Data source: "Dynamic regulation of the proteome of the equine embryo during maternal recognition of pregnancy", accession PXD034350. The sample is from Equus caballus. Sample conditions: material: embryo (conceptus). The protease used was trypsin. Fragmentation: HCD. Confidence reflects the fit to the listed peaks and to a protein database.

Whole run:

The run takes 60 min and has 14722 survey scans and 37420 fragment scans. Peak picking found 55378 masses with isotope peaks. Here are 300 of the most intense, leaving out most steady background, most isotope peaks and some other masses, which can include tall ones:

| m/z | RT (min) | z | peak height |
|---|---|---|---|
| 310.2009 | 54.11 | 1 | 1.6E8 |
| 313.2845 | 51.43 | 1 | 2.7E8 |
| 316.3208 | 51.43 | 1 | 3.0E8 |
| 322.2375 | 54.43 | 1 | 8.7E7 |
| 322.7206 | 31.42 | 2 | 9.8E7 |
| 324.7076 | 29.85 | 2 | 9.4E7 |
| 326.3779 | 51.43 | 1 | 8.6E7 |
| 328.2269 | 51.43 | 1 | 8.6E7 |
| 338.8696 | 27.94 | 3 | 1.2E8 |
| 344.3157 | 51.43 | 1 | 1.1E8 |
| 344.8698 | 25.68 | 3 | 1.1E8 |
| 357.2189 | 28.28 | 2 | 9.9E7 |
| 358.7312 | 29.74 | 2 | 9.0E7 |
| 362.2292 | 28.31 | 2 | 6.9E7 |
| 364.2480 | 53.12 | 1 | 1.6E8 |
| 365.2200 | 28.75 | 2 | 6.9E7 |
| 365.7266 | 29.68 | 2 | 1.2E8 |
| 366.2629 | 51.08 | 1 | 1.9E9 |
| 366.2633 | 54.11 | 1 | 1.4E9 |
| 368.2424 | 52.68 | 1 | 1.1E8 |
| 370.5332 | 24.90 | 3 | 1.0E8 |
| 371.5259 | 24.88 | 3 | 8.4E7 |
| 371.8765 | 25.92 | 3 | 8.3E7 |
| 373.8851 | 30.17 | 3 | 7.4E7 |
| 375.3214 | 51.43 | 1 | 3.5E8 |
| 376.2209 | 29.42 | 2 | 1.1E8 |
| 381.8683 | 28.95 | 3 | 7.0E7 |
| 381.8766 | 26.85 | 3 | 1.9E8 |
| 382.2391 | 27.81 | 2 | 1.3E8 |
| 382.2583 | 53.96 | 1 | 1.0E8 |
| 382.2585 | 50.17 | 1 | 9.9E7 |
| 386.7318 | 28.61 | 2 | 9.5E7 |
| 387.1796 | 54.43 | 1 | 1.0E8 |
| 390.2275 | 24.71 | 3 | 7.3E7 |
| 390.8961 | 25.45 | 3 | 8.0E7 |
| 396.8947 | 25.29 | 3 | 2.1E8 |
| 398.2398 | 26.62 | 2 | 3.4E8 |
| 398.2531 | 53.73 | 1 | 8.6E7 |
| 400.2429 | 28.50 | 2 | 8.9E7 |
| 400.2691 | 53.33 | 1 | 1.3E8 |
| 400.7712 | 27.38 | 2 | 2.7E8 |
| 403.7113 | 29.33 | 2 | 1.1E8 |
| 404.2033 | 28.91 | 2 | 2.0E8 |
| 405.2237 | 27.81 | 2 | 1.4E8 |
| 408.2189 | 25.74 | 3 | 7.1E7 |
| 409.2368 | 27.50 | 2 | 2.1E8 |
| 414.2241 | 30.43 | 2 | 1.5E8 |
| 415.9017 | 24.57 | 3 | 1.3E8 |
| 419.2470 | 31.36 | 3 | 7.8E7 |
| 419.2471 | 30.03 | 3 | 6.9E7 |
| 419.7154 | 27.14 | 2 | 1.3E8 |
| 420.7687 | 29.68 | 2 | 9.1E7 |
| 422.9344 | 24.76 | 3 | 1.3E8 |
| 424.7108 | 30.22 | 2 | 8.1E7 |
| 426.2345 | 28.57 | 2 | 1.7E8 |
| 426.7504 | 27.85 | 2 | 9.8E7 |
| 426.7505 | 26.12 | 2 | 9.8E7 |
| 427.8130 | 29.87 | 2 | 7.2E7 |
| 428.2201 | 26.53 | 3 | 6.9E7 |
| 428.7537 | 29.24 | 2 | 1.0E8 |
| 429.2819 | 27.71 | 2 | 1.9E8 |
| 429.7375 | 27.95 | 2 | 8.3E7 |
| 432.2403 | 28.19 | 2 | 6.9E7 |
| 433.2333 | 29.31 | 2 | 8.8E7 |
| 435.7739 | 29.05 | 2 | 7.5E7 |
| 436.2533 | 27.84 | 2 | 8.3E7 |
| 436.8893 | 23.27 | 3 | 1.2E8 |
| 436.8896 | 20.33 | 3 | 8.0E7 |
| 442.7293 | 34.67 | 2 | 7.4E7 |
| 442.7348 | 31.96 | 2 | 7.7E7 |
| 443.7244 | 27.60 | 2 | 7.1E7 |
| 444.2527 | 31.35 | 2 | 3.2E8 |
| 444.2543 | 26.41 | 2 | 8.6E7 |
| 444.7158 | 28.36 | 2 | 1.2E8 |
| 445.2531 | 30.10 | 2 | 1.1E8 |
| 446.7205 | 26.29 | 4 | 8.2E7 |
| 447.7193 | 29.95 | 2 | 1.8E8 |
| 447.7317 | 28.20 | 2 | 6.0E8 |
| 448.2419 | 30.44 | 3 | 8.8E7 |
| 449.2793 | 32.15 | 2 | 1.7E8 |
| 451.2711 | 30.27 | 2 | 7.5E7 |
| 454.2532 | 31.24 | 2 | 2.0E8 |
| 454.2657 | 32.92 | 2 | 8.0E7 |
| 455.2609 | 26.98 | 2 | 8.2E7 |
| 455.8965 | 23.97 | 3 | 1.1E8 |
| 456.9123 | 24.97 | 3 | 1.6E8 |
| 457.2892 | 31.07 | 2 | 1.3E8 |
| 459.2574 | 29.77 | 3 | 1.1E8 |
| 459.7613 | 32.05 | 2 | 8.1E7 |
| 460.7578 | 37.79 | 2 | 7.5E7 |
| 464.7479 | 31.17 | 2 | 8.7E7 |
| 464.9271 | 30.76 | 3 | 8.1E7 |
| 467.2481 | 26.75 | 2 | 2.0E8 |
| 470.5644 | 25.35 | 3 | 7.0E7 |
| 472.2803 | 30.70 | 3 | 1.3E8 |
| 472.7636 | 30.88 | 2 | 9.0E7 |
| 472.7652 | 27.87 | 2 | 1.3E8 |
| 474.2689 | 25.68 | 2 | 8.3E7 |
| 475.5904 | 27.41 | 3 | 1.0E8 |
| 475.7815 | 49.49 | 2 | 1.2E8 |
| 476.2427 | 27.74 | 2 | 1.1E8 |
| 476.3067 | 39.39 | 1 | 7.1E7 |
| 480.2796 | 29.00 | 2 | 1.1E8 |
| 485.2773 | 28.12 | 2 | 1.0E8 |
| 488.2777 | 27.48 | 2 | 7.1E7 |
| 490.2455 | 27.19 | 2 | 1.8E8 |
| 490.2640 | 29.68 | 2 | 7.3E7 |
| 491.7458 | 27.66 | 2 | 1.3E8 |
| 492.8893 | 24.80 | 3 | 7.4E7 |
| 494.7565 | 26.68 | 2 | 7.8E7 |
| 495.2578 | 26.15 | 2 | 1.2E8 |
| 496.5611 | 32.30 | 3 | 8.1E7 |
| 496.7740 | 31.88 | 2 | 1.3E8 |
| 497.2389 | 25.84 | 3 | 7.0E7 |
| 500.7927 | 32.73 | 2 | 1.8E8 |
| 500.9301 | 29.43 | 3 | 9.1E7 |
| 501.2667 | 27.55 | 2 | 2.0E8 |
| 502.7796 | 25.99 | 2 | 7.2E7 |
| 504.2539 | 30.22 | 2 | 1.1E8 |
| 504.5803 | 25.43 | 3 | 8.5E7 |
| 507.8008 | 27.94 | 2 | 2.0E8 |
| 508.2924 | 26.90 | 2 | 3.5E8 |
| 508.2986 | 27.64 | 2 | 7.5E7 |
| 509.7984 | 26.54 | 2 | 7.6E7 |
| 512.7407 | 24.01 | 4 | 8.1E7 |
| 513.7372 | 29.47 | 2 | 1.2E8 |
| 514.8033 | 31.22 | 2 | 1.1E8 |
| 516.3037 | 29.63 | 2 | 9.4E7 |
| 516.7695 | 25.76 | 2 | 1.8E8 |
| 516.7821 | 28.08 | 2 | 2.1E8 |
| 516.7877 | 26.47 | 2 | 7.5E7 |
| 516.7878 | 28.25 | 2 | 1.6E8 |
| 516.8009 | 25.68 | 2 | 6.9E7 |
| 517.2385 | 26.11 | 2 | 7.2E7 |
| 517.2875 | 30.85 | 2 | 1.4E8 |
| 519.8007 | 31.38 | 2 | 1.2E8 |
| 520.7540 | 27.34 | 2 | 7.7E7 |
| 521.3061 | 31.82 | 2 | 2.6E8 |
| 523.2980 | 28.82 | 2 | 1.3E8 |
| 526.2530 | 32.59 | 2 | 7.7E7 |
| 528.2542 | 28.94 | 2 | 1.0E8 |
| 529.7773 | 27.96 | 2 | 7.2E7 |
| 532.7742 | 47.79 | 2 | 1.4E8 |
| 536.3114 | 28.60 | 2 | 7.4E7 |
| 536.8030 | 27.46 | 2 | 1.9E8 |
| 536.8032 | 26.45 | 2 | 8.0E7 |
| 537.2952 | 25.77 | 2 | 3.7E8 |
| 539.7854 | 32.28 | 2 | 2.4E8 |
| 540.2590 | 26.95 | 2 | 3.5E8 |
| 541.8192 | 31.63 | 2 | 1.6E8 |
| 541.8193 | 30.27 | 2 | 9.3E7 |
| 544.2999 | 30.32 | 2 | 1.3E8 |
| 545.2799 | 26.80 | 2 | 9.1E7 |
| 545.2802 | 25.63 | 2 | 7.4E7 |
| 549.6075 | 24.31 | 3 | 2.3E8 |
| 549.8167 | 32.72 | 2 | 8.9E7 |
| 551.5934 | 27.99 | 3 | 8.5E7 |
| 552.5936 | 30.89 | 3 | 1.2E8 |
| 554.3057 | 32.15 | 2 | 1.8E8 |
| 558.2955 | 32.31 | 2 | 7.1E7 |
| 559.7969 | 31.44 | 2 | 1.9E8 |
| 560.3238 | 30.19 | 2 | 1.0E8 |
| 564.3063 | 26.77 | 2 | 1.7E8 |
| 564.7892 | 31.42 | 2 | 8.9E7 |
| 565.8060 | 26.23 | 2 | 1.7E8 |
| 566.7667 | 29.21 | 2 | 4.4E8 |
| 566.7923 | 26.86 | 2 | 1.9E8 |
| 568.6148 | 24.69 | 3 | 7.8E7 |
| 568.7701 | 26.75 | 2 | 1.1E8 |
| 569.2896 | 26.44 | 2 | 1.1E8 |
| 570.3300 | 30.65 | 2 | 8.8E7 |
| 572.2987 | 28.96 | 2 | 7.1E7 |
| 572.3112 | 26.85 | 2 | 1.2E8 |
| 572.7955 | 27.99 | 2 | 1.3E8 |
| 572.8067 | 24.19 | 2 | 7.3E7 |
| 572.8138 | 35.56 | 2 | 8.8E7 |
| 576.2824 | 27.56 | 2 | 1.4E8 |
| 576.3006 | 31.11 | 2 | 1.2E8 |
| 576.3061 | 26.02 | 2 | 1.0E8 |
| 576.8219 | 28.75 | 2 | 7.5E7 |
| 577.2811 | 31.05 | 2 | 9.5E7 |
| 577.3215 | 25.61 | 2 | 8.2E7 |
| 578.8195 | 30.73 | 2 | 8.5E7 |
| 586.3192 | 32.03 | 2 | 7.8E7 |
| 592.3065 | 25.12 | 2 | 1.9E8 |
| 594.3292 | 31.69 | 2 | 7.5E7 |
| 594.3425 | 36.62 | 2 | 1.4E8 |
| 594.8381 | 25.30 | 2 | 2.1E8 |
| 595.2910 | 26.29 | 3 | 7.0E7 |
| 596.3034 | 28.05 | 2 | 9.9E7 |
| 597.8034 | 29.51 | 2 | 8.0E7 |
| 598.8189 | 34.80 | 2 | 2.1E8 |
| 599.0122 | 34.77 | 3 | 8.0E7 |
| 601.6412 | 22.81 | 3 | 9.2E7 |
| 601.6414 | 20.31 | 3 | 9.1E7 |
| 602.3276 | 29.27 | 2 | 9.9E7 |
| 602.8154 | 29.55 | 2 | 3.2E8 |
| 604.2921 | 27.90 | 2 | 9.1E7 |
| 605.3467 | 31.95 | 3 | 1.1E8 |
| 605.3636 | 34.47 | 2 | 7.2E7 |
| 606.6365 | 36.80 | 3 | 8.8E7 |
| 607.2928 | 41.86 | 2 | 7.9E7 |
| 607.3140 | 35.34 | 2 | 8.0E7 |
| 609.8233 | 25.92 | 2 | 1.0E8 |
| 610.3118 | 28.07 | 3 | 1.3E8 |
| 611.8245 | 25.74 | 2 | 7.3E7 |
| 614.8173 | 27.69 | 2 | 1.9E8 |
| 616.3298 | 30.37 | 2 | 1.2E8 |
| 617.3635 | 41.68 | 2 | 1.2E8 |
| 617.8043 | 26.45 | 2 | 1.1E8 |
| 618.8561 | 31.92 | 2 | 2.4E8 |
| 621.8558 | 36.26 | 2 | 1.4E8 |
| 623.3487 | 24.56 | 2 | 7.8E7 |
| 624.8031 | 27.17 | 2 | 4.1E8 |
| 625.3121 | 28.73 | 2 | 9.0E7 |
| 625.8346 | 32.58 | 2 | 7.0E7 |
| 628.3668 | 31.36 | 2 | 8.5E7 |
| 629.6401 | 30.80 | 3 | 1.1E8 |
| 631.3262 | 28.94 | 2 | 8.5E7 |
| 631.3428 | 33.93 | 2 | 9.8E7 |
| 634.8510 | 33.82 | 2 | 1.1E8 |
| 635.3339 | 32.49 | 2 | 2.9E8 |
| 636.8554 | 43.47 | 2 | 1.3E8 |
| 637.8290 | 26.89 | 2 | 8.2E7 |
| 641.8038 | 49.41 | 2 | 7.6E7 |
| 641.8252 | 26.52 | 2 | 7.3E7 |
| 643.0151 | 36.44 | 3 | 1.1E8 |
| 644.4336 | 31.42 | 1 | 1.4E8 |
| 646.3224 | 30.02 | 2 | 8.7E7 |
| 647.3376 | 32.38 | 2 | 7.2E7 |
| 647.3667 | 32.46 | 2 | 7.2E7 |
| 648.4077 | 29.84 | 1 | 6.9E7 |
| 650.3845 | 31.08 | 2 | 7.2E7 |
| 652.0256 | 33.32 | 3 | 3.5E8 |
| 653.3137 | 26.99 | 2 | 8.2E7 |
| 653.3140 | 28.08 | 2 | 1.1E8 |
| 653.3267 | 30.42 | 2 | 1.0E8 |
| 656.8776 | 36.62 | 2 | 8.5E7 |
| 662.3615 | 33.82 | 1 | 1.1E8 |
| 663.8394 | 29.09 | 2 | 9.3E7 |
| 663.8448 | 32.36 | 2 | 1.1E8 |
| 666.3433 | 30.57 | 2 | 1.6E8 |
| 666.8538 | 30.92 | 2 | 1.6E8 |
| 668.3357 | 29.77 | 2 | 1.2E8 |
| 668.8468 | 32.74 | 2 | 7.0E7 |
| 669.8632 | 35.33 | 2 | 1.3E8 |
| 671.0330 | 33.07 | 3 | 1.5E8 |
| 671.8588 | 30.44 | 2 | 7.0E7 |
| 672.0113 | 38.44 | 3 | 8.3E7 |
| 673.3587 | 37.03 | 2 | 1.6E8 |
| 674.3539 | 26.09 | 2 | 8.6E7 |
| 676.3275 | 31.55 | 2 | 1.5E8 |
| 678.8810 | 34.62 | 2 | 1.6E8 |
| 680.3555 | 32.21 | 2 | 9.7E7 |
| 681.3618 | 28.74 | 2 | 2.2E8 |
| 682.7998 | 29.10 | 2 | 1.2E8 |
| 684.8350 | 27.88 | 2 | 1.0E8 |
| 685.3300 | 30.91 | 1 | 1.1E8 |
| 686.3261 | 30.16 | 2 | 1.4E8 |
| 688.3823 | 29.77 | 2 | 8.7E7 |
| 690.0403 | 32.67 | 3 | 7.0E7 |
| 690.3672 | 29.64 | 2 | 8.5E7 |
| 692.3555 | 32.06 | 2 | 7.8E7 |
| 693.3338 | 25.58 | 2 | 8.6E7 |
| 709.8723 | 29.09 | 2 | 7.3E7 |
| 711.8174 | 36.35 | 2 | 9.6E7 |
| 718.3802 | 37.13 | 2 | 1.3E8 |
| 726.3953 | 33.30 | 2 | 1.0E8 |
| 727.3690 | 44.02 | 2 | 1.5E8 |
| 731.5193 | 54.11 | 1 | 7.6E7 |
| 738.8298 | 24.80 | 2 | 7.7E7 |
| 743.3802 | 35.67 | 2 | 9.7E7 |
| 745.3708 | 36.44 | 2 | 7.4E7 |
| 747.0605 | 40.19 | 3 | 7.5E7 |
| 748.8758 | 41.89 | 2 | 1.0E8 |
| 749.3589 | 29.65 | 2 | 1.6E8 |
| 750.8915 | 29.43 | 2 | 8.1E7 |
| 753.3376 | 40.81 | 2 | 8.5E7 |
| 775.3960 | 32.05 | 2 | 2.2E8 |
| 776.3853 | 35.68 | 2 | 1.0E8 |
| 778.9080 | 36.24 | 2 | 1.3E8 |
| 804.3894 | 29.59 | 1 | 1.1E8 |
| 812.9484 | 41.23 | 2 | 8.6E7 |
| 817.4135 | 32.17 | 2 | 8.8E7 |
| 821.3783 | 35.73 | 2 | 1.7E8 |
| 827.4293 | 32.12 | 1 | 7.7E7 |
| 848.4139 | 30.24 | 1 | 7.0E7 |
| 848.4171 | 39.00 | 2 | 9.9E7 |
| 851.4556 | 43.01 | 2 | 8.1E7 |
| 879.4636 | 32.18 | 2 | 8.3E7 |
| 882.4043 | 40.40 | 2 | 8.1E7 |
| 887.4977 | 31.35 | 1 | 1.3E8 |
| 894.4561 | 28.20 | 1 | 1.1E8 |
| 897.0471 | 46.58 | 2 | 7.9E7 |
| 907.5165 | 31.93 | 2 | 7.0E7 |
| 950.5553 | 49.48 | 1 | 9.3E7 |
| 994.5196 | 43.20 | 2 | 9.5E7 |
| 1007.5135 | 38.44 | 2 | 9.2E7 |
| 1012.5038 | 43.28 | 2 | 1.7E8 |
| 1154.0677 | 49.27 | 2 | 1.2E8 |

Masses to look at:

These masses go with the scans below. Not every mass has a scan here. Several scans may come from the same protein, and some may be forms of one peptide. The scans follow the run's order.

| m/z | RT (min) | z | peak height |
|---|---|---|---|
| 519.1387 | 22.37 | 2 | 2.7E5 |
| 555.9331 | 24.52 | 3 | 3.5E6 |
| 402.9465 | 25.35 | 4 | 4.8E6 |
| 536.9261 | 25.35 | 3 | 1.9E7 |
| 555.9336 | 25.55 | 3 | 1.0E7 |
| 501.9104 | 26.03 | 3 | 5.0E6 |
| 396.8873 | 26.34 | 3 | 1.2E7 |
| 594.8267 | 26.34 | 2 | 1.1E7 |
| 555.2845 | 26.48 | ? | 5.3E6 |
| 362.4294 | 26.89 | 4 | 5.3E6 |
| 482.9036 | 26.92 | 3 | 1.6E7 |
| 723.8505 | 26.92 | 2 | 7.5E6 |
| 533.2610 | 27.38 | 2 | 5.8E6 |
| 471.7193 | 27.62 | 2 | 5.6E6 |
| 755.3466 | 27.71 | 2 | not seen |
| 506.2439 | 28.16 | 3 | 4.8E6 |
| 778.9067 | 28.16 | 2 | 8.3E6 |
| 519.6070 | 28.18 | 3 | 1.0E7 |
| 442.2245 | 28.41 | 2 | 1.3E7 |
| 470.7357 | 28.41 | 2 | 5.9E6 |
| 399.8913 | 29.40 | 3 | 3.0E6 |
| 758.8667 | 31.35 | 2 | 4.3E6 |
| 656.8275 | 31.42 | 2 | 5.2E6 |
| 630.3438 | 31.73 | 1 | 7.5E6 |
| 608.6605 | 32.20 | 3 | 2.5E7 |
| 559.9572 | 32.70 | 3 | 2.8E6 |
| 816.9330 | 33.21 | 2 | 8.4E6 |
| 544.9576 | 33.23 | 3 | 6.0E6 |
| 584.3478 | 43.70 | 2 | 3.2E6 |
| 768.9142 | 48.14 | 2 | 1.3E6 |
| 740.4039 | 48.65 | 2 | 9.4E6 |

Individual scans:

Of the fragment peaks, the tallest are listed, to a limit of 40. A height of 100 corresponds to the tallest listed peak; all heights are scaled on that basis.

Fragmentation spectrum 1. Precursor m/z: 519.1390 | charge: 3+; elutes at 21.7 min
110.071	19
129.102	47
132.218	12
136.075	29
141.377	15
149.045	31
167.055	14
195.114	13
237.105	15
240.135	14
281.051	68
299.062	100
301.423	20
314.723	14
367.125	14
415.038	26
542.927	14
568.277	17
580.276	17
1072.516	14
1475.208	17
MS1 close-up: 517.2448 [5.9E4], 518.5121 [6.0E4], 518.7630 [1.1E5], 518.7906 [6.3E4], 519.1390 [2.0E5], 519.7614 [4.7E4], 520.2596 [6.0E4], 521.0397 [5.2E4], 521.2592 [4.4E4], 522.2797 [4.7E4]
Proposed peptides: no reliable match

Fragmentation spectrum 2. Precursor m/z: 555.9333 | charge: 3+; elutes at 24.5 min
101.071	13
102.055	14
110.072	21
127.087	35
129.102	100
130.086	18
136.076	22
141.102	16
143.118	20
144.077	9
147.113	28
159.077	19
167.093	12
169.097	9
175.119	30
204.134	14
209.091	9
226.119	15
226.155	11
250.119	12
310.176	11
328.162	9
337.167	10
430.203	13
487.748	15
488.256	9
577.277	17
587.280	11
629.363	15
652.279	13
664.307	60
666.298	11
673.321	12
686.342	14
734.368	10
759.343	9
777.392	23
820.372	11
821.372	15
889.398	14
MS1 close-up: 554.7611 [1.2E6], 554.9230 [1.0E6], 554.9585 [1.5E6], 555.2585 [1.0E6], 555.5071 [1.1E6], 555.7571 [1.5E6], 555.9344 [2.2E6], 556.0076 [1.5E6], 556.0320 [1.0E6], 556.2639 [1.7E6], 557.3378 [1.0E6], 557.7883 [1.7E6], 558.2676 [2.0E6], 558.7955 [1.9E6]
Proposed peptides: {"(+57.02)-RTDKDSEISC(+57.02)LER": 0.40, "RTD(+57.02)KDSEISC(+57.02)LER": 0.25}
Positional isomers that this scan does not fully resolve.
Source protein: Epithelial cell adhesion molecule (EPCAM, F6R6Z6), if the peptide is right
Explained peaks (first sequence):
y5	664.307
y1	175.119
y6	777.392
y4	577.277
b7	889.398
imm E	102.055
b3	430.203
b5	673.321
b5^2	337.167
b5-18^2	328.162

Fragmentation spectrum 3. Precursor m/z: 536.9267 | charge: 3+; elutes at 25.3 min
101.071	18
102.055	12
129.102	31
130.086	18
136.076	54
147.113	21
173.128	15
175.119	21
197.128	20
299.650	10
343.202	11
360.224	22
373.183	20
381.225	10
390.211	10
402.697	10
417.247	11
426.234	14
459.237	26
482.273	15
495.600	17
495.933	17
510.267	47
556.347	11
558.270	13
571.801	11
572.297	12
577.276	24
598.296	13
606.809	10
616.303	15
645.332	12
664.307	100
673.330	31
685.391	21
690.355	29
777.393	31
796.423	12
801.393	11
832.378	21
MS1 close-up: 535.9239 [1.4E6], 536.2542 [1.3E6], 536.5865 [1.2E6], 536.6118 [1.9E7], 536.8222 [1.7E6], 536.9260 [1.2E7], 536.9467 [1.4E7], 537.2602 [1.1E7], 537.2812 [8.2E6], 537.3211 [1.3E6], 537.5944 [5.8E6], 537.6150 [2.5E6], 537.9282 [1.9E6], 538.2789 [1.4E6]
Proposed peptides: {"RTDKDSEISC(+57.02)LER": 0.99}
Source protein: Epithelial cell adhesion molecule (EPCAM, F6R6Z6)
Explained peaks:
y5	664.307
y6	777.393
y4	577.276
y1	175.119
b7	832.378
b3	373.183
b5	616.303
b5-18	598.296
imm E	102.055
y3	417.247
b5-18^2	299.650

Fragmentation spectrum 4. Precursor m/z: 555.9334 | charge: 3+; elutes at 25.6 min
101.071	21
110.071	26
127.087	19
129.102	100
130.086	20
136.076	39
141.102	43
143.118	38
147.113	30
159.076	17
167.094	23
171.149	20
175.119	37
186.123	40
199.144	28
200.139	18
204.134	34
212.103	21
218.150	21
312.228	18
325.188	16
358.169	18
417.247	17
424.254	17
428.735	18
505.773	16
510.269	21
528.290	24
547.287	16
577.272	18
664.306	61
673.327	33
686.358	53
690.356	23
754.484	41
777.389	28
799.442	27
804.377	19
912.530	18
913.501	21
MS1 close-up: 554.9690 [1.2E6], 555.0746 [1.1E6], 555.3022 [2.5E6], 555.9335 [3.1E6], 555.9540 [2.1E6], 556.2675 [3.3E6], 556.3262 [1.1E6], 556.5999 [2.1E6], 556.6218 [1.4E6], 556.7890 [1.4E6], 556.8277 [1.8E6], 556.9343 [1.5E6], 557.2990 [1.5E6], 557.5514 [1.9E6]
Proposed peptides: {"RTDKD(+57.02)SEISC(+57.02)LER": 0.25, "RTD(+57.02)KDSEISC(+57.02)LER": 0.25, "(+57.02)-RTDKDSEISC(+57.02)LER": 0.10, "RTDK(+57.02)DSEISC(+57.02)LER": 0.10}
Positional isomers that this scan does not fully resolve.
Source protein: Epithelial cell adhesion molecule (EPCAM, F6R6Z6), if the peptide is right
Explained peaks (first sequence):
y5	664.306
y1	175.119
b5	673.327
y6	777.389
y4	577.272
y3	417.247

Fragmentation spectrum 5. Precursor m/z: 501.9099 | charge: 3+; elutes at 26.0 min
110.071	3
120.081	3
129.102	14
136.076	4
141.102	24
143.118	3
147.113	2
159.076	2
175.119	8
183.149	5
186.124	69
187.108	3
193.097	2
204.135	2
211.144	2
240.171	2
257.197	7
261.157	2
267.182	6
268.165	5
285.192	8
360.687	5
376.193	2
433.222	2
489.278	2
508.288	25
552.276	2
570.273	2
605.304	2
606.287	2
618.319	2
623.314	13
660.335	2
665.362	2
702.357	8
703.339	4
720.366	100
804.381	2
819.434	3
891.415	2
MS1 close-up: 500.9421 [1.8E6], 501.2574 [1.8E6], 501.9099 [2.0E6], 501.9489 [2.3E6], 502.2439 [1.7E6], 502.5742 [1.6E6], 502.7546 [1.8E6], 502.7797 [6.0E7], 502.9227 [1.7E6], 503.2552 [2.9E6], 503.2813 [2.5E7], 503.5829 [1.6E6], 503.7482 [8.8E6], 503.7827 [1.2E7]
Proposed peptides: {"DVKDESLFH(+57.02)SNR": 0.35, "EEPEAEVRM(+15.99)VNGK": 0.15}
More than one peptide fits the precursor and some of the fragments.
Source protein: Epithelial cell adhesion molecule (EPCAM, F6R6Z6), if the peptide is right
Explained peaks (first sequence):
y1	175.119
imm F	120.081
imm H	110.071
a2	187.108
y4	570.273
y3	376.193

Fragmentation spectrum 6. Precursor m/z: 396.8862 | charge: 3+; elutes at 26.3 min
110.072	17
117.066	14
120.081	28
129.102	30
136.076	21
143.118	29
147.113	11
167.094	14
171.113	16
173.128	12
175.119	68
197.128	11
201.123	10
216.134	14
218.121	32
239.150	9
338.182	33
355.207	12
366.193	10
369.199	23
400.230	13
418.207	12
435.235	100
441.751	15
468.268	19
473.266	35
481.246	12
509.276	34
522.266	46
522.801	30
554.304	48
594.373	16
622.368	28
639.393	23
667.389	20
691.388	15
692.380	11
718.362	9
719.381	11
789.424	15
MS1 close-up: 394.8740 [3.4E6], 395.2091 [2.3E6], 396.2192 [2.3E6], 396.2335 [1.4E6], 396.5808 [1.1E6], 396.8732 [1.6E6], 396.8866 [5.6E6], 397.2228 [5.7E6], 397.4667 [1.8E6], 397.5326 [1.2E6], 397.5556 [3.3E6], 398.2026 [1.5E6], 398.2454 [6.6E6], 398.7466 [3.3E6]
Proposed peptides: {"(+57.02)-SVRPGLSPYR": 0.90}
Source protein: Neutral alpha-glucosidase AB (GANAB, F7C4H8)
Explained peaks:
y3	435.235
y1	175.119
b5	554.304
y4	522.266
y8^2	473.266
y2	338.182
y3^2	218.121
y9^2	522.801
internal GL-28	143.118
a6	639.393
b7-17^2	369.199
imm Y	136.076
b6	667.389
internal GL	171.113
y7	789.424
a2	216.134
a1	117.066
b3	400.230
internal LS-28	173.128
y3-17	418.207
internal LS	201.123

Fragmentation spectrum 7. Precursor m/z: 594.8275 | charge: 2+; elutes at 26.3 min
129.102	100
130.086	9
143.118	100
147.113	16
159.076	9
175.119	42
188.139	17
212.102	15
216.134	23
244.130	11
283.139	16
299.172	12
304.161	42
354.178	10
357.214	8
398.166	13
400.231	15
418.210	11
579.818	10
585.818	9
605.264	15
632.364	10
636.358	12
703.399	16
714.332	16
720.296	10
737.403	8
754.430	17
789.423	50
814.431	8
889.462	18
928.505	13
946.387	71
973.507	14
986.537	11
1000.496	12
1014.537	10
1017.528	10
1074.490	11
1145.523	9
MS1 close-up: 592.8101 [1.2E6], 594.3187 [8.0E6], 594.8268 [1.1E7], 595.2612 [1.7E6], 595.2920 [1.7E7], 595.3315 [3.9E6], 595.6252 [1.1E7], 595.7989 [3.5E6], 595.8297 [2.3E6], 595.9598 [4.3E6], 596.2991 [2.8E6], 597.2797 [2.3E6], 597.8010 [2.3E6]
Proposed peptides: {"(+57.02)-SVRPGLSPYR": 0.35}
Source protein: Neutral alpha-glucosidase AB (GANAB, F7C4H8), if the peptide is right
Explained peaks:
y7	789.423
y1	175.119
a2	216.134
b7	754.430
b3	400.231
y8-17	928.505
a9	986.537
b2	244.130
y3-17	418.210
b9	1014.537
p-18^2	585.818
b7-17	737.403

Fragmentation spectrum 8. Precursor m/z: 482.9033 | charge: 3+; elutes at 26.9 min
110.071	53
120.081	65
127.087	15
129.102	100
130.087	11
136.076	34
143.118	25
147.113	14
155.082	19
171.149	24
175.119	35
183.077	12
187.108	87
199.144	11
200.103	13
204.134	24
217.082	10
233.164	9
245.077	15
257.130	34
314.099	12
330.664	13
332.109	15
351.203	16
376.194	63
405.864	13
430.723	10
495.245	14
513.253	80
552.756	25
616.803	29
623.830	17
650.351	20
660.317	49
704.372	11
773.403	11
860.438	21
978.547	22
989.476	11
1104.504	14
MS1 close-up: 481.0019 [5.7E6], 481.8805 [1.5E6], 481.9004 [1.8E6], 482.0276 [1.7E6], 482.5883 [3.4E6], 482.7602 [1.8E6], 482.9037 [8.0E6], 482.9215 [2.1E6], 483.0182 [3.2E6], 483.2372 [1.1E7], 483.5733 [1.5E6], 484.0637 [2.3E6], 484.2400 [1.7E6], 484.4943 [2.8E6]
Proposed peptides: {"DVKDESLFHSNR": 0.99}
Source protein: Epithelial cell adhesion molecule (EPCAM, F6R6Z6)
Explained peaks:
a2	187.108
y4	513.253
imm F	120.081
y3	376.194
imm H	110.071
y5	660.317
y1	175.119
y4^2	257.130
y10^2	616.803
y9^2	552.756
y7	860.438
internal DES	332.109
internal DE	245.077
y8^2	495.245
y9	1104.504
y5^2	330.664
internal DES-18	314.099
y6	773.403
y8	989.476
internal ES	217.082
y7^2	430.723

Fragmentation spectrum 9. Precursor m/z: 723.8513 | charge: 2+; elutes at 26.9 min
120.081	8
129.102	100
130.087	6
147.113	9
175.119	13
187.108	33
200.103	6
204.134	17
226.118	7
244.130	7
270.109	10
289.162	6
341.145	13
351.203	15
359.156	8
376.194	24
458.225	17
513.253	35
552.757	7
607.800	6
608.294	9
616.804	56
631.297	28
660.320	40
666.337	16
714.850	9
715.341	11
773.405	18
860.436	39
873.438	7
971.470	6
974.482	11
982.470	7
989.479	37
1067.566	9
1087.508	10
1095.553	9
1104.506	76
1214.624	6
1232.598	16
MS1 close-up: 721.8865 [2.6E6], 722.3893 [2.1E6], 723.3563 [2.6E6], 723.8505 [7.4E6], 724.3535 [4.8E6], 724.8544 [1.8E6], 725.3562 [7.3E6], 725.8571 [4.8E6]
Same neutral mass as scan 8, at another charge and at about the same time. Shared peaks include scan 8's y4, y5, y6, y7, y8, y9, y9^2 and y10^2.
Proposed peptides: {"DVKDESLFHSNR": 0.99}
Source protein: Epithelial cell adhesion molecule (EPCAM, F6R6Z6)
Explained peaks:
y9	1104.506
y10^2	616.804
y5	660.320
y7	860.436
y8	989.479
y4	513.253
a2	187.108
y3	376.194
y6	773.405
b4	458.225
y10	1232.598
y11^2	666.337
y1	175.119
p-17^2	715.341
y10-17^2	608.294
p-18^2	714.850
imm F	120.081
internal KD	244.130
y9^2	552.757
y8-18	971.470
y10-18^2	607.800
y2	289.162

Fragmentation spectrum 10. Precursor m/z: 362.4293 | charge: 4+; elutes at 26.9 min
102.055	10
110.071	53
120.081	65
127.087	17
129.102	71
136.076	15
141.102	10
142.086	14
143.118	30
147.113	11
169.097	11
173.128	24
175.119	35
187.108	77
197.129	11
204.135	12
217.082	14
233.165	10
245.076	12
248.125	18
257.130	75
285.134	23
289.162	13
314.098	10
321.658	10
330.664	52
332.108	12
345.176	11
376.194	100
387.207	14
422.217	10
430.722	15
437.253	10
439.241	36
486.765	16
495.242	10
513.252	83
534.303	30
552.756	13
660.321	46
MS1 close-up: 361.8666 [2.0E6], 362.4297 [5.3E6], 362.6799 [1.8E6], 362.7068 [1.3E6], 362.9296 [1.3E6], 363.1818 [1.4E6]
Same neutral mass as scan 8, at another charge and at about the same time. Recurring here: scan 8's y3, y4, y4^2, y5, y5^2, y7^2, y8^2 and y9^2.
Proposed peptides: {"DVKDESLFHSNR": 0.99}
Source protein: Epithelial cell adhesion molecule (EPCAM, F6R6Z6)
Explained peaks:
y3	376.194
y4	513.252
a2	187.108
y4^2	257.130
imm F	120.081
imm H	110.071
y5^2	330.664
y5	660.321
y1	175.119
b5-18^2	285.134
y4-18^2	248.125
y7^2	430.722
y6^2	387.207
internal ES	217.082
y2	289.162
y9^2	552.756
internal DES	332.108
internal DE	245.076
internal DES-18	314.098
y5-18^2	321.658
y8^2	495.242
imm E	102.055

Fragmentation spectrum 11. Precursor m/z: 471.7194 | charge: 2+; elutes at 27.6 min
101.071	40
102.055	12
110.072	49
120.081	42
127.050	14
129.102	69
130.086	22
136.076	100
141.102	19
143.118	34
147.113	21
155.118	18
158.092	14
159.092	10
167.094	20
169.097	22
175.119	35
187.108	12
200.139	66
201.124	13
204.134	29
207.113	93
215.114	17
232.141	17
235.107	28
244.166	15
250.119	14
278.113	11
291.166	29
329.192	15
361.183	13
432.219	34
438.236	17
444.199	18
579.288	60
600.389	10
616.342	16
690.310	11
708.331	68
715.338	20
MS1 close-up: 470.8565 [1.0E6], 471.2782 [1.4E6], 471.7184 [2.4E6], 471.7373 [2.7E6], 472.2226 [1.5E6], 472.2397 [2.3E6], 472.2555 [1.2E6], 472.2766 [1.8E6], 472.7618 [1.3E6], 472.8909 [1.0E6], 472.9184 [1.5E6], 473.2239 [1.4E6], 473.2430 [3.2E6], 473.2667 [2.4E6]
Proposed peptides: {"AYEFAE(+57.02)R": 0.70}
Source protein: Clathrin heavy chain (CLTC, A0A3Q2GYQ4), if the peptide is right
Explained peaks:
imm Y	136.076
a2	207.113
y5	708.331
y4	579.288
imm F	120.081
y1	175.119
y3	432.219
b2	235.107
y1-17	158.092
y2	361.183
imm E	102.055

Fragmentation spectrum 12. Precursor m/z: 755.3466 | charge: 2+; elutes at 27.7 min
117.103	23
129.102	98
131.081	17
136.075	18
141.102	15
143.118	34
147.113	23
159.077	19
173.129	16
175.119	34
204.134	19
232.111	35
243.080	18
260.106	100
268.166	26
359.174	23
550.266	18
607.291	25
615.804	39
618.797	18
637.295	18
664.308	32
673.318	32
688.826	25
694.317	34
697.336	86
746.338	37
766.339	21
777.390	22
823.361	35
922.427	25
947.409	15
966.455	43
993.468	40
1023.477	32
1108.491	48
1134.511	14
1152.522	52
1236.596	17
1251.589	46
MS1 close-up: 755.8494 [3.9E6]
Compared with scan 3, the neutral mass is about 99.08 Da lighter. Shared peaks include scan 3's y1, y5 and y6.
Proposed peptides: {"(+57.02)-TDKDSEISC(+57.02)LER": 0.50, "TD(+57.02)KDSEISC(+57.02)LER": 0.30}
Positional isomers that this scan does not fully resolve.
Source protein: Epithelial cell adhesion molecule (EPCAM, F6R6Z6), if the peptide is right
Explained peaks (first sequence):
y9	1108.491
y8	993.468
p-18^2	746.338
y1	175.119
y5	664.308
y6	777.390
b1	159.077
y10^2	618.797
y10	1236.596
a1	131.081

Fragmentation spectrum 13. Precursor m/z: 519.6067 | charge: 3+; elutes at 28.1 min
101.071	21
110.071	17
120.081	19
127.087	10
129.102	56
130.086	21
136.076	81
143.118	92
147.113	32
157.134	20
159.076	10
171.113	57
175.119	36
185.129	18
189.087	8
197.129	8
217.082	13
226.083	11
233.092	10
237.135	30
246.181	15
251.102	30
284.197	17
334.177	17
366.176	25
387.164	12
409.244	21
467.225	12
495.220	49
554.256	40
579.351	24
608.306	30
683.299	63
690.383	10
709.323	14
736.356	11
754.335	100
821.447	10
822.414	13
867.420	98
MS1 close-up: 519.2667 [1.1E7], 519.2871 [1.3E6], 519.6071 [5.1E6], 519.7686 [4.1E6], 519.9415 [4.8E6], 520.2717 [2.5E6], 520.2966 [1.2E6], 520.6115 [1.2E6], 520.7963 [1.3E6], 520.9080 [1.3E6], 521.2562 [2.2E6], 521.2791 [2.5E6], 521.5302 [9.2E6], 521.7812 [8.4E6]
Proposed peptides: {"VHEELQNQGLYVK": 0.99}
Source protein: Neutral alpha-glucosidase AB (GANAB, F7C4H8)
Explained peaks:
imm Y	136.076
y1-18	129.102
b4	495.220
y1	147.113
b2	237.135
b5	608.306
b3	366.176
y5	579.351
imm Q	101.071
y1-17	130.086
y3	409.244
imm H	110.071
internal GLY	334.177
y2	246.181
a4	467.225
b6	736.356
y7	821.447
y6-17	690.383

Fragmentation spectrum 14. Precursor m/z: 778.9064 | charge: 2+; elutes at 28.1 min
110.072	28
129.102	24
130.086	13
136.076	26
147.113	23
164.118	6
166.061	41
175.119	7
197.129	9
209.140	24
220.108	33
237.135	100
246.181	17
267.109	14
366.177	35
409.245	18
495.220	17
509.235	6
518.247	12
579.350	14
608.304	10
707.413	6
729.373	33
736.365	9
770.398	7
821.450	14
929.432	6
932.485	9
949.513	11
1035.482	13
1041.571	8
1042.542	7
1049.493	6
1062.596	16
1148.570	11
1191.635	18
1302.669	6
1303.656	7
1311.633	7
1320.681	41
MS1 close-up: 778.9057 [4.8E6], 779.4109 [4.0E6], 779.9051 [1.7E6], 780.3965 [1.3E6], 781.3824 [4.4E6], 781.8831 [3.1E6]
The same neutral mass as scan 13, in a different charge state and at about the same time. Shared peaks include scan 13's b4, b5, b6, y1, y2, y3, y5 and y7.
Proposed peptides: {"VHEELQNQGLYVK": 0.99}
Source protein: Neutral alpha-glucosidase AB (GANAB, F7C4H8)
Explained peaks:
b2	237.135
y11	1320.681
b3	366.177
y12^2	729.373
imm H	110.072
imm Y	136.076
y1-18	129.102
a2	209.140
y1	147.113
y10	1191.635
y3	409.245
b4	495.220
y2	246.181
y9	1062.596
internal HE	267.109
y5	579.350
y7	821.450
y1-17	130.086
b9	1035.482
b9^2	518.247
y8	949.513
b10	1148.570
b5	608.304
b6	736.365
y8-17	932.485
b11	1311.633
y11-17	1303.656
p-17^2	770.398
y6	707.413
internal HEEL	509.235
y11-18	1302.669

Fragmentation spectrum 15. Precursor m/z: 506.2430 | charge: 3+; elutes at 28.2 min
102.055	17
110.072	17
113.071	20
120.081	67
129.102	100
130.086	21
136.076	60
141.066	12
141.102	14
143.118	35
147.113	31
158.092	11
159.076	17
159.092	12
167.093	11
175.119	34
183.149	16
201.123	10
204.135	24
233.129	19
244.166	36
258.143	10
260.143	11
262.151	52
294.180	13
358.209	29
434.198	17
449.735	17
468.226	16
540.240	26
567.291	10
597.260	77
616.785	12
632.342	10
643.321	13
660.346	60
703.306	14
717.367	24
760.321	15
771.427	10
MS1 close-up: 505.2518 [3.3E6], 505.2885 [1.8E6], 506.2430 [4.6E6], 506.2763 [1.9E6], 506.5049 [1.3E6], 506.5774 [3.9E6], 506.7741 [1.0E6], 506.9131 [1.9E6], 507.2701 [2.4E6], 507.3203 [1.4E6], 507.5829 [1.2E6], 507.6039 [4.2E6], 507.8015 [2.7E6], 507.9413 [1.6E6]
Proposed peptides: {"FLRENPYYD(+57.02)SR": 0.90}
Source protein: Clathrin heavy chain (CLTC, A0A3Q2GYQ4)
Explained peaks:
y4	597.260
imm F	120.081
b5	660.346
imm Y	136.076
y2	262.151
y1	175.119
y3	434.198
imm E	102.055
y5	760.321
b5-17	643.321
y1-17	158.092

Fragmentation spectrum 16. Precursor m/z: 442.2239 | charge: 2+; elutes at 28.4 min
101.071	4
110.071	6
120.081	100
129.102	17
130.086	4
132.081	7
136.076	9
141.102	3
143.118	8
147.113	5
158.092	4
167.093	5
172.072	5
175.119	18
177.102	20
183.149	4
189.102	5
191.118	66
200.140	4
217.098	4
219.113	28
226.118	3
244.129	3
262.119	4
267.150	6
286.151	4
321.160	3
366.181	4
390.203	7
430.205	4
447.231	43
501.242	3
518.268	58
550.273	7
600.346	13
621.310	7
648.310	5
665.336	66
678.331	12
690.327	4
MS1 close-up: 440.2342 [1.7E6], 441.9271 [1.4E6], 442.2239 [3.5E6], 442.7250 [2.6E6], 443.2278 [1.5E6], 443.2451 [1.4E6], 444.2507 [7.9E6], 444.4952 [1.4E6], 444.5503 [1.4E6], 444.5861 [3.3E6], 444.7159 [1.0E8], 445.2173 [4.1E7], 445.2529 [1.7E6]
Proposed peptides: {"AFFAGSQR": 0.99}
Source protein: Neutral alpha-glucosidase AB (GANAB, F7C4H8)
Explained peaks:
imm F	120.081
a2	191.118
y6	665.336
y5	518.268
y4	447.231
b2	219.113
y1	175.119
y6-17	648.310
b3	366.181
y2-17	286.151
y1-17	158.092
imm Q	101.071
y4-17	430.205
y5-17	501.242

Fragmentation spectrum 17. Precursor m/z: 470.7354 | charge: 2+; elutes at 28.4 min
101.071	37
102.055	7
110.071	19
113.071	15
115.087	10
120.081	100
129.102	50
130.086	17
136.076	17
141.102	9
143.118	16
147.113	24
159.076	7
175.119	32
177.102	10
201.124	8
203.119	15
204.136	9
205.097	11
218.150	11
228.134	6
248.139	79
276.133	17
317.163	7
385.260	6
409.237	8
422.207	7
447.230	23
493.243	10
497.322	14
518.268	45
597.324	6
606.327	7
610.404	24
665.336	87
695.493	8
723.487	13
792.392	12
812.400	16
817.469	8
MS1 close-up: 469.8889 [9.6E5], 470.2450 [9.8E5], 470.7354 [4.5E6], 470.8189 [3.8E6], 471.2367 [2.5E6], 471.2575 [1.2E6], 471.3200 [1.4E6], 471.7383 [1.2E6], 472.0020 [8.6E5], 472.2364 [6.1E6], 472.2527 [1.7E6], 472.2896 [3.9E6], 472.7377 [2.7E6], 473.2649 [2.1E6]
Against scan 16, this peptide measures about 57.02 Da heavier. Recurring here: that scan's y1, y4, y5 and y6. Moved by the same mass: scan 16's b2 to 276.133.
Proposed peptides: {"(+57.02)-AFFAGSQR": 0.85}
Source protein: Neutral alpha-glucosidase AB (GANAB, F7C4H8)
Explained peaks:
imm F	120.081
y6	665.336
a2	248.139
y5	518.268
a1	101.071
y1	175.119
y4	447.230
b2	276.133
y7	812.400

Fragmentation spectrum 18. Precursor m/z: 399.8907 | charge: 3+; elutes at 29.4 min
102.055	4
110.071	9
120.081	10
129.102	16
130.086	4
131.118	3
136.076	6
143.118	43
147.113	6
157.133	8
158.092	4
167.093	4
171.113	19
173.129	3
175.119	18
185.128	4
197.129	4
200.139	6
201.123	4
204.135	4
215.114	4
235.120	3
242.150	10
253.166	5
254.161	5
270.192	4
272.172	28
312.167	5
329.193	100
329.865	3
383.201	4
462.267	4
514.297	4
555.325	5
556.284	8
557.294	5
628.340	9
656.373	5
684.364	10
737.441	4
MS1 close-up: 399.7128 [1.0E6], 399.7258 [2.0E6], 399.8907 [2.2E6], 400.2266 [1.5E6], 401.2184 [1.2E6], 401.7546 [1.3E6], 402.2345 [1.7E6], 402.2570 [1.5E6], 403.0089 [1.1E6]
Proposed peptides: {"IRID(+57.02)ELEPR": 0.70}
Source protein: Neutral alpha-glucosidase AB (GANAB, F7C4H8), if the peptide is right
Explained peaks:
y2	272.172
y1	175.119
b5	684.364
a5	656.373
b4	555.325
b2-17	253.166
y2-18	254.161
imm E	102.055
y1-17	158.092
b2	270.192
y3-18	383.201
y4	514.297

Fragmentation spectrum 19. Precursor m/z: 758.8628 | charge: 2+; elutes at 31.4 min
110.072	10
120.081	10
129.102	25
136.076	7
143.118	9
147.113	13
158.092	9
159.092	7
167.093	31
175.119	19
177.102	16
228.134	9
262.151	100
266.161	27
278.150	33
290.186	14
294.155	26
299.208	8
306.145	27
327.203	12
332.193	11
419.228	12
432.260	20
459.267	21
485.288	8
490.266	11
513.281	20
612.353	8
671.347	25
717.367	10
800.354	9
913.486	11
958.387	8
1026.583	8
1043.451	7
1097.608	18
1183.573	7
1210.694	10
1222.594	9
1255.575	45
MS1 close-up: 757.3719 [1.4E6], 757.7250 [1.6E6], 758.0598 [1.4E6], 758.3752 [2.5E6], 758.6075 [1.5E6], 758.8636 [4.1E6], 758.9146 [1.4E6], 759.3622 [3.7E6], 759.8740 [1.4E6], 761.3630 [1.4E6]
Proposed peptides: {"(+57.02)-FLRENPYYDSR": 0.25}
Source protein: Clathrin heavy chain (CLTC, A0A3Q2GYQ4), if the peptide is right
Explained peaks:
y2	262.151
b9	1255.575
internal LREN	513.281
y1	175.119
a1	177.102
a2	290.186
imm F	120.081
b5	717.367
y1-17	158.092
y6	800.354
imm Y	136.076
y8	1043.451

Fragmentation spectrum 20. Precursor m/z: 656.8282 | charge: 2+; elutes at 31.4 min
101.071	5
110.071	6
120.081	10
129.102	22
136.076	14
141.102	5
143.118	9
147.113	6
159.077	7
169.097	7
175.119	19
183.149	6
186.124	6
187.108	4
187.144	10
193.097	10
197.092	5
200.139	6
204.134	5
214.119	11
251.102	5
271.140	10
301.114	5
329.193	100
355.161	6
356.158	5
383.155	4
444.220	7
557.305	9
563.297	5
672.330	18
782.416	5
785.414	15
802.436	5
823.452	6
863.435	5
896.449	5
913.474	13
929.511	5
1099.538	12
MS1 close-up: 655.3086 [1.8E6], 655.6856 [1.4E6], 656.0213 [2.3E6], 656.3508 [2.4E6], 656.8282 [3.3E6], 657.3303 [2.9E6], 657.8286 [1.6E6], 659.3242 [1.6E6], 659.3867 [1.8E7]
Proposed peptides: {"VNGEQLDLDPGR": 0.99}
Source protein: Epithelial cell adhesion molecule (EPCAM, F6R6Z6)
Explained peaks:
y3	329.193
y1	175.119
y6	672.330
y7	785.414
y8	913.474
y10	1099.538
b2	214.119
b3	271.140
y5	557.305
y4	444.220
a2	186.124
b2-17	197.092
imm Q	101.071
y8-17	896.449
internal NGE	301.114
b4-17	383.155

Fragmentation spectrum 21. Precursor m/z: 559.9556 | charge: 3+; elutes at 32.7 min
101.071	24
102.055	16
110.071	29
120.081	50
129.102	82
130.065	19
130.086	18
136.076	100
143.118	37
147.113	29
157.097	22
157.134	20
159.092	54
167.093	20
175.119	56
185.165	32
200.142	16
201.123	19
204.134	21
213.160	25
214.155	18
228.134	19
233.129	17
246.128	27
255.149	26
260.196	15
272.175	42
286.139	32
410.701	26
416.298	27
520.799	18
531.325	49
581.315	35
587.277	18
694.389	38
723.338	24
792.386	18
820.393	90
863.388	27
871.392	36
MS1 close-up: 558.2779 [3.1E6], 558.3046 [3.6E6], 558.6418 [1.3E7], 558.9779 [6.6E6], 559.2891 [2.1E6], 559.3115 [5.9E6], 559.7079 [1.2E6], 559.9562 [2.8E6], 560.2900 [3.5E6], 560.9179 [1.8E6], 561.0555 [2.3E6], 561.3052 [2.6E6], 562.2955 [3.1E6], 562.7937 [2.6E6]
Proposed peptides: {"ALEH(+57.02)FTDLYDIKR": 0.10, "ALEHFTD(+57.02)LYDIKR": 0.10, "(+57.02)-ALEHFTDLYDIKR": 0.05, "ALE(+57.02)HFTDLYDIKR": 0.05}
Positional isomers that this scan does not fully resolve.
Source protein: Clathrin heavy chain (CLTC, A0A3Q2GYQ4), if the peptide is right
Explained peaks (first sequence):
imm Y	136.076
y1	175.119
imm F	120.081
y4	531.325
y5	694.389
b7	871.392
imm H	110.071
y3	416.298
a2	157.134
y3-17^2	200.142
imm E	102.055

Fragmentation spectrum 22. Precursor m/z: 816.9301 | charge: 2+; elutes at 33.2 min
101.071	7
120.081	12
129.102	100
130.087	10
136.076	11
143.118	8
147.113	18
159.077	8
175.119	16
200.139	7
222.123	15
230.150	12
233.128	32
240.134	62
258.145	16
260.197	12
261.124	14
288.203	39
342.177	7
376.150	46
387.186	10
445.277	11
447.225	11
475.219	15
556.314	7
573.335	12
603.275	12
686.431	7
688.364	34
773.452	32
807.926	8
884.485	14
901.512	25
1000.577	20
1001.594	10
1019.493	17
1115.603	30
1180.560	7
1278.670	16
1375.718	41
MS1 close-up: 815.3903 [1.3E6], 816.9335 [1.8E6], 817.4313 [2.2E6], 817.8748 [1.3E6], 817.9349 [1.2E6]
Proposed peptides: {"EKPYDVQSLQNALK": 0.99}
Source protein: Epithelial cell adhesion molecule (EPCAM, F6R6Z6)
Explained peaks:
y1-18	129.102
b2-18	240.134
internal PYD	376.150
y12	1375.718
y12^2	688.364
internal PY-28	233.128
y7	773.452
y10	1115.603
y8	901.512
y9	1000.577
y1	147.113
b2	258.145
y11	1278.670
internal PYDV	475.219
internal PY	261.124
y8-17	884.485
y5	573.335
y2	260.197
internal PYDVQ	603.275
a2	230.150
y4	445.277
imm Y	136.076
y1-17	130.087
p-18^2	807.926
imm Q	101.071
y5-17	556.314

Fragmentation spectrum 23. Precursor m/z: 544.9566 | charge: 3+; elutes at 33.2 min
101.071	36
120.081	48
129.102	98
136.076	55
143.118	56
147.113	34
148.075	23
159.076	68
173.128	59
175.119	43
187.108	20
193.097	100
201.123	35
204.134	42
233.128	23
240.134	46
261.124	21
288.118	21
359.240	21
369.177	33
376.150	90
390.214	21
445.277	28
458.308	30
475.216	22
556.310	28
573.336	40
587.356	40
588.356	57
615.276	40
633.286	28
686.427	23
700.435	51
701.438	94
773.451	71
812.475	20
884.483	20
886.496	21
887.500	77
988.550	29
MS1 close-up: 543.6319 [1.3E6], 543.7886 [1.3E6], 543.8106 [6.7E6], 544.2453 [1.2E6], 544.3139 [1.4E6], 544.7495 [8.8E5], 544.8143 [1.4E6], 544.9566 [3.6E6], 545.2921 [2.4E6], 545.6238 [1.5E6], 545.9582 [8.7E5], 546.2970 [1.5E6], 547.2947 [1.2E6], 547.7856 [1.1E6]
The same neutral mass as scan 22, at another charge and at about the same time. Recurring here: that scan's y1, y4, y5 and y7.
Proposed peptides: {"EKPYDVQSLQNALK": 0.90}
Source protein: Epithelial cell adhesion molecule (EPCAM, F6R6Z6)
Explained peaks:
y1-18	129.102
internal PYD	376.150
y7	773.451
imm Y	136.076
b2-18	240.134
b5-18	615.276
y5	573.336
imm Q	101.071
y1	147.113
y4	445.277
b5	633.286
y5-17	556.310
internal PYDV	475.216
y8-17	884.483

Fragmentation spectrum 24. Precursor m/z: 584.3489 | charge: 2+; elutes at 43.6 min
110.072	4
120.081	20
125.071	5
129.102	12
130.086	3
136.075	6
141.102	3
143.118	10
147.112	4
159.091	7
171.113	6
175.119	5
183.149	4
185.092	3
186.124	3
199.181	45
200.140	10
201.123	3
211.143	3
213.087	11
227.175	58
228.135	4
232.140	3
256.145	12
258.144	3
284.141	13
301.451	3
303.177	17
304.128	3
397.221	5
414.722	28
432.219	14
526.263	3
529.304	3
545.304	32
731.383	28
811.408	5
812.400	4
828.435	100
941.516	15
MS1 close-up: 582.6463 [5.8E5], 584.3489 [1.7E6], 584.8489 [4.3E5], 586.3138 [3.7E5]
Proposed peptides: {"LLLPWLE(+57.02)AR": 0.30}
Source protein: Clathrin heavy chain (CLTC, A0A3Q2GYQ4), if the peptide is right
Explained peaks:
y6	828.435
b2	227.175
a2	199.181
y4	545.304
y6^2	414.722
y5	731.383
y7	941.516
y3	432.219
internal PW	284.141
internal PW-28	256.145
imm W	159.091
y1	175.119
internal LPW	397.221
y6-17	811.408
internal LP-28	183.149
internal LP	211.143

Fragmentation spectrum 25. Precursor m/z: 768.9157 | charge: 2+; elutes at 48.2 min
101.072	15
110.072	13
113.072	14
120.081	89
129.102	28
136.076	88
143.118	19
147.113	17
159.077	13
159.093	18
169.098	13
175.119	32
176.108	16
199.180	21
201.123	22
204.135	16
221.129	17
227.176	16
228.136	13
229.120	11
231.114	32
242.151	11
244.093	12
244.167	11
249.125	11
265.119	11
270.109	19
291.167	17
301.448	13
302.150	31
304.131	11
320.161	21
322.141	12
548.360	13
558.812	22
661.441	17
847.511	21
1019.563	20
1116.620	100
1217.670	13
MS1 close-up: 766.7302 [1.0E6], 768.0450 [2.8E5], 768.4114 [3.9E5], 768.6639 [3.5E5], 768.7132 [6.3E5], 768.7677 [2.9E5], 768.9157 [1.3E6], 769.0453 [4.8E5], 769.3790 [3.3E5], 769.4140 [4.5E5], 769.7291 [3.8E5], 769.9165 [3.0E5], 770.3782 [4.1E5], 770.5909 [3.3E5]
Proposed peptides: {"VGYTPD(+57.02)WIFLLR": 0.90}
Source protein: Clathrin heavy chain (CLTC, A0A3Q2GYQ4)
Explained peaks:
y8	1116.620
imm F	120.081
imm Y	136.076
y1	175.119
b3-18	302.150
a2	129.102
y8^2	558.812
internal LL-28	199.180
b3	320.161
y6	847.511
y7	1019.563
internal PD(+57.02)	270.109
imm W	159.093
y5	661.441
internal LL	227.176
y4	548.360
y9	1217.670
internal GYT	322.141
internal GYT-18	304.131
internal YT	265.119

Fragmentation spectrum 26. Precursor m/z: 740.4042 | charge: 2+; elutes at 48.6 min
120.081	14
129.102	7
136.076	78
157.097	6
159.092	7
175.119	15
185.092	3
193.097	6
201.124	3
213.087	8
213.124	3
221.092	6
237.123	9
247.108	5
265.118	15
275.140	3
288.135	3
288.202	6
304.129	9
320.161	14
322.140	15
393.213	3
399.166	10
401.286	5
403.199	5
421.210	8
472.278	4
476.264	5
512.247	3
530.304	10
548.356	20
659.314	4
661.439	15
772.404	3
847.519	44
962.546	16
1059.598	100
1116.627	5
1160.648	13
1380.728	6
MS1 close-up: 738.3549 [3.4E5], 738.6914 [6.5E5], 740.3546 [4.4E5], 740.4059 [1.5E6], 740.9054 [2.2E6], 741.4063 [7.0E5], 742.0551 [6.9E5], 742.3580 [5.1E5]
Relative to scan 25, the neutral mass is about 57.02 Da lighter. Shared peaks include that scan's b3, y1, y4, y5 and y6. Moved by the same mass, divided by the ion's charge: that scan's y7 to 962.546, y8 to 1059.598, y8^2 to 530.304, y9 to 1160.648.
Proposed peptides: {"VGYTPDWIFLLR": 0.99}
Source protein: Clathrin heavy chain (CLTC, A0A3Q2GYQ4)
Explained peaks:
y8	1059.598
imm Y	136.076
y6	847.519
y4	548.356
y7	962.546
internal YT	265.118
y5	661.439
internal GYT	322.140
y1	175.119
b3	320.161
imm F	120.081
y9	1160.648
internal PDW	399.166
y8^2	530.304
internal GYT-18	304.129
internal YT-28	237.123
internal PD	213.087
b4	421.210
a2	129.102
imm W	159.092
y11	1380.728
internal GY-28	193.097
y2	288.202
b2	157.097
internal GY	221.092
b4-18	403.199
y3	401.286
internal YT-18	247.108
internal PDWIF	659.314
internal PDWIFL	772.404
internal PDWI	512.247
a4	393.213
internal PD-28	185.092

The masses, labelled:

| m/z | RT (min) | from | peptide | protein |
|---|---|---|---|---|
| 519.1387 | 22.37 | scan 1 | unknown | - |
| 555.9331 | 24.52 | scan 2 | (+57.02)-RTDKDSEISC(+57.02)LER (only a guess) | EPCAM, if the peptide is right |
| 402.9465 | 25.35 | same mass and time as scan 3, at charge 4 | RTDKDSEISC(+57.02)LER | EPCAM |
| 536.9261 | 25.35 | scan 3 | RTDKDSEISC(+57.02)LER | EPCAM |
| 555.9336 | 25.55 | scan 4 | RTDKD(+57.02)SEISC(+57.02)LER (only a guess) | EPCAM, if the peptide is right |
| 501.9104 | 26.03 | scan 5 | DVKDESLFH(+57.02)SNR (only a guess) | EPCAM, if the peptide is right |
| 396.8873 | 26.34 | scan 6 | (+57.02)-SVRPGLSPYR | GANAB |
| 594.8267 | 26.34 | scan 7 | (+57.02)-SVRPGLSPYR (only a guess) | GANAB, if the peptide is right |
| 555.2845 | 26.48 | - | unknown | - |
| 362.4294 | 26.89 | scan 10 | DVKDESLFHSNR | EPCAM |
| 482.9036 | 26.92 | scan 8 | DVKDESLFHSNR | EPCAM |
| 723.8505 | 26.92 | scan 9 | DVKDESLFHSNR | EPCAM |
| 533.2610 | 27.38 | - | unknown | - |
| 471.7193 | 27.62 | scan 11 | AYEFAE(+57.02)R (uncertain) | CLTC, if the peptide is right |
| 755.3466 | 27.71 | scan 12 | (+57.02)-TDKDSEISC(+57.02)LER (uncertain) | EPCAM, if the peptide is right |
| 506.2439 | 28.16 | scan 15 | FLRENPYYD(+57.02)SR | CLTC |
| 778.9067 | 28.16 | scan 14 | VHEELQNQGLYVK | GANAB |
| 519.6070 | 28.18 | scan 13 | VHEELQNQGLYVK | GANAB |
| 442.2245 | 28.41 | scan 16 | AFFAGSQR | GANAB |
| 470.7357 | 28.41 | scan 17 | (+57.02)-AFFAGSQR | GANAB |
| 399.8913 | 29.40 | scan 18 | IRID(+57.02)ELEPR (uncertain) | GANAB, if the peptide is right |
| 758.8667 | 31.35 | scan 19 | (+57.02)-FLRENPYYDSR (only a guess) | CLTC, if the peptide is right |
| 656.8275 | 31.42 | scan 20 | VNGEQLDLDPGR | EPCAM |
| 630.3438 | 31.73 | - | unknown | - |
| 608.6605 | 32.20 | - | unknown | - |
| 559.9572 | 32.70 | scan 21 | ALEH(+57.02)FTDLYDIKR (only a guess) | CLTC, if the peptide is right |
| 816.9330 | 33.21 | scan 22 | EKPYDVQSLQNALK | EPCAM |
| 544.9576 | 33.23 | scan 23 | EKPYDVQSLQNALK | EPCAM |
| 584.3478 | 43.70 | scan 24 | LLLPWLE(+57.02)AR (only a guess) | CLTC, if the peptide is right |
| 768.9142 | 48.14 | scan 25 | VGYTPD(+57.02)WIFLLR | CLTC |
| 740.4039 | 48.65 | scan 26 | VGYTPDWIFLLR | CLTC |

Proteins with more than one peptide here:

- Scans 3, 8, 9, 10, 20, 22 and 23: 4 peptides of Epithelial cell adhesion molecule (EPCAM, F6R6Z6). These scans cover residues 123-135, 151-164, 216-227 and 232-243 of its 311 residues. Scans 2, 4, 5 and 12 may belong here too.
- Scans 6, 13, 14, 16 and 17: 3 peptides of Neutral alpha-glucosidase AB (GANAB, F7C4H8). These scans cover residues 52-61, 501-513 and 625-632 of its 966 residues. Scans 7 and 18 may belong here too.
- Scans 15, 25 and 26: 2 peptides of Clathrin heavy chain (CLTC, A0A3Q2GYQ4). These scans cover residues 508-519 and 893-903 of its 1681 residues. Scans 11, 19, 21 and 24 may belong here too.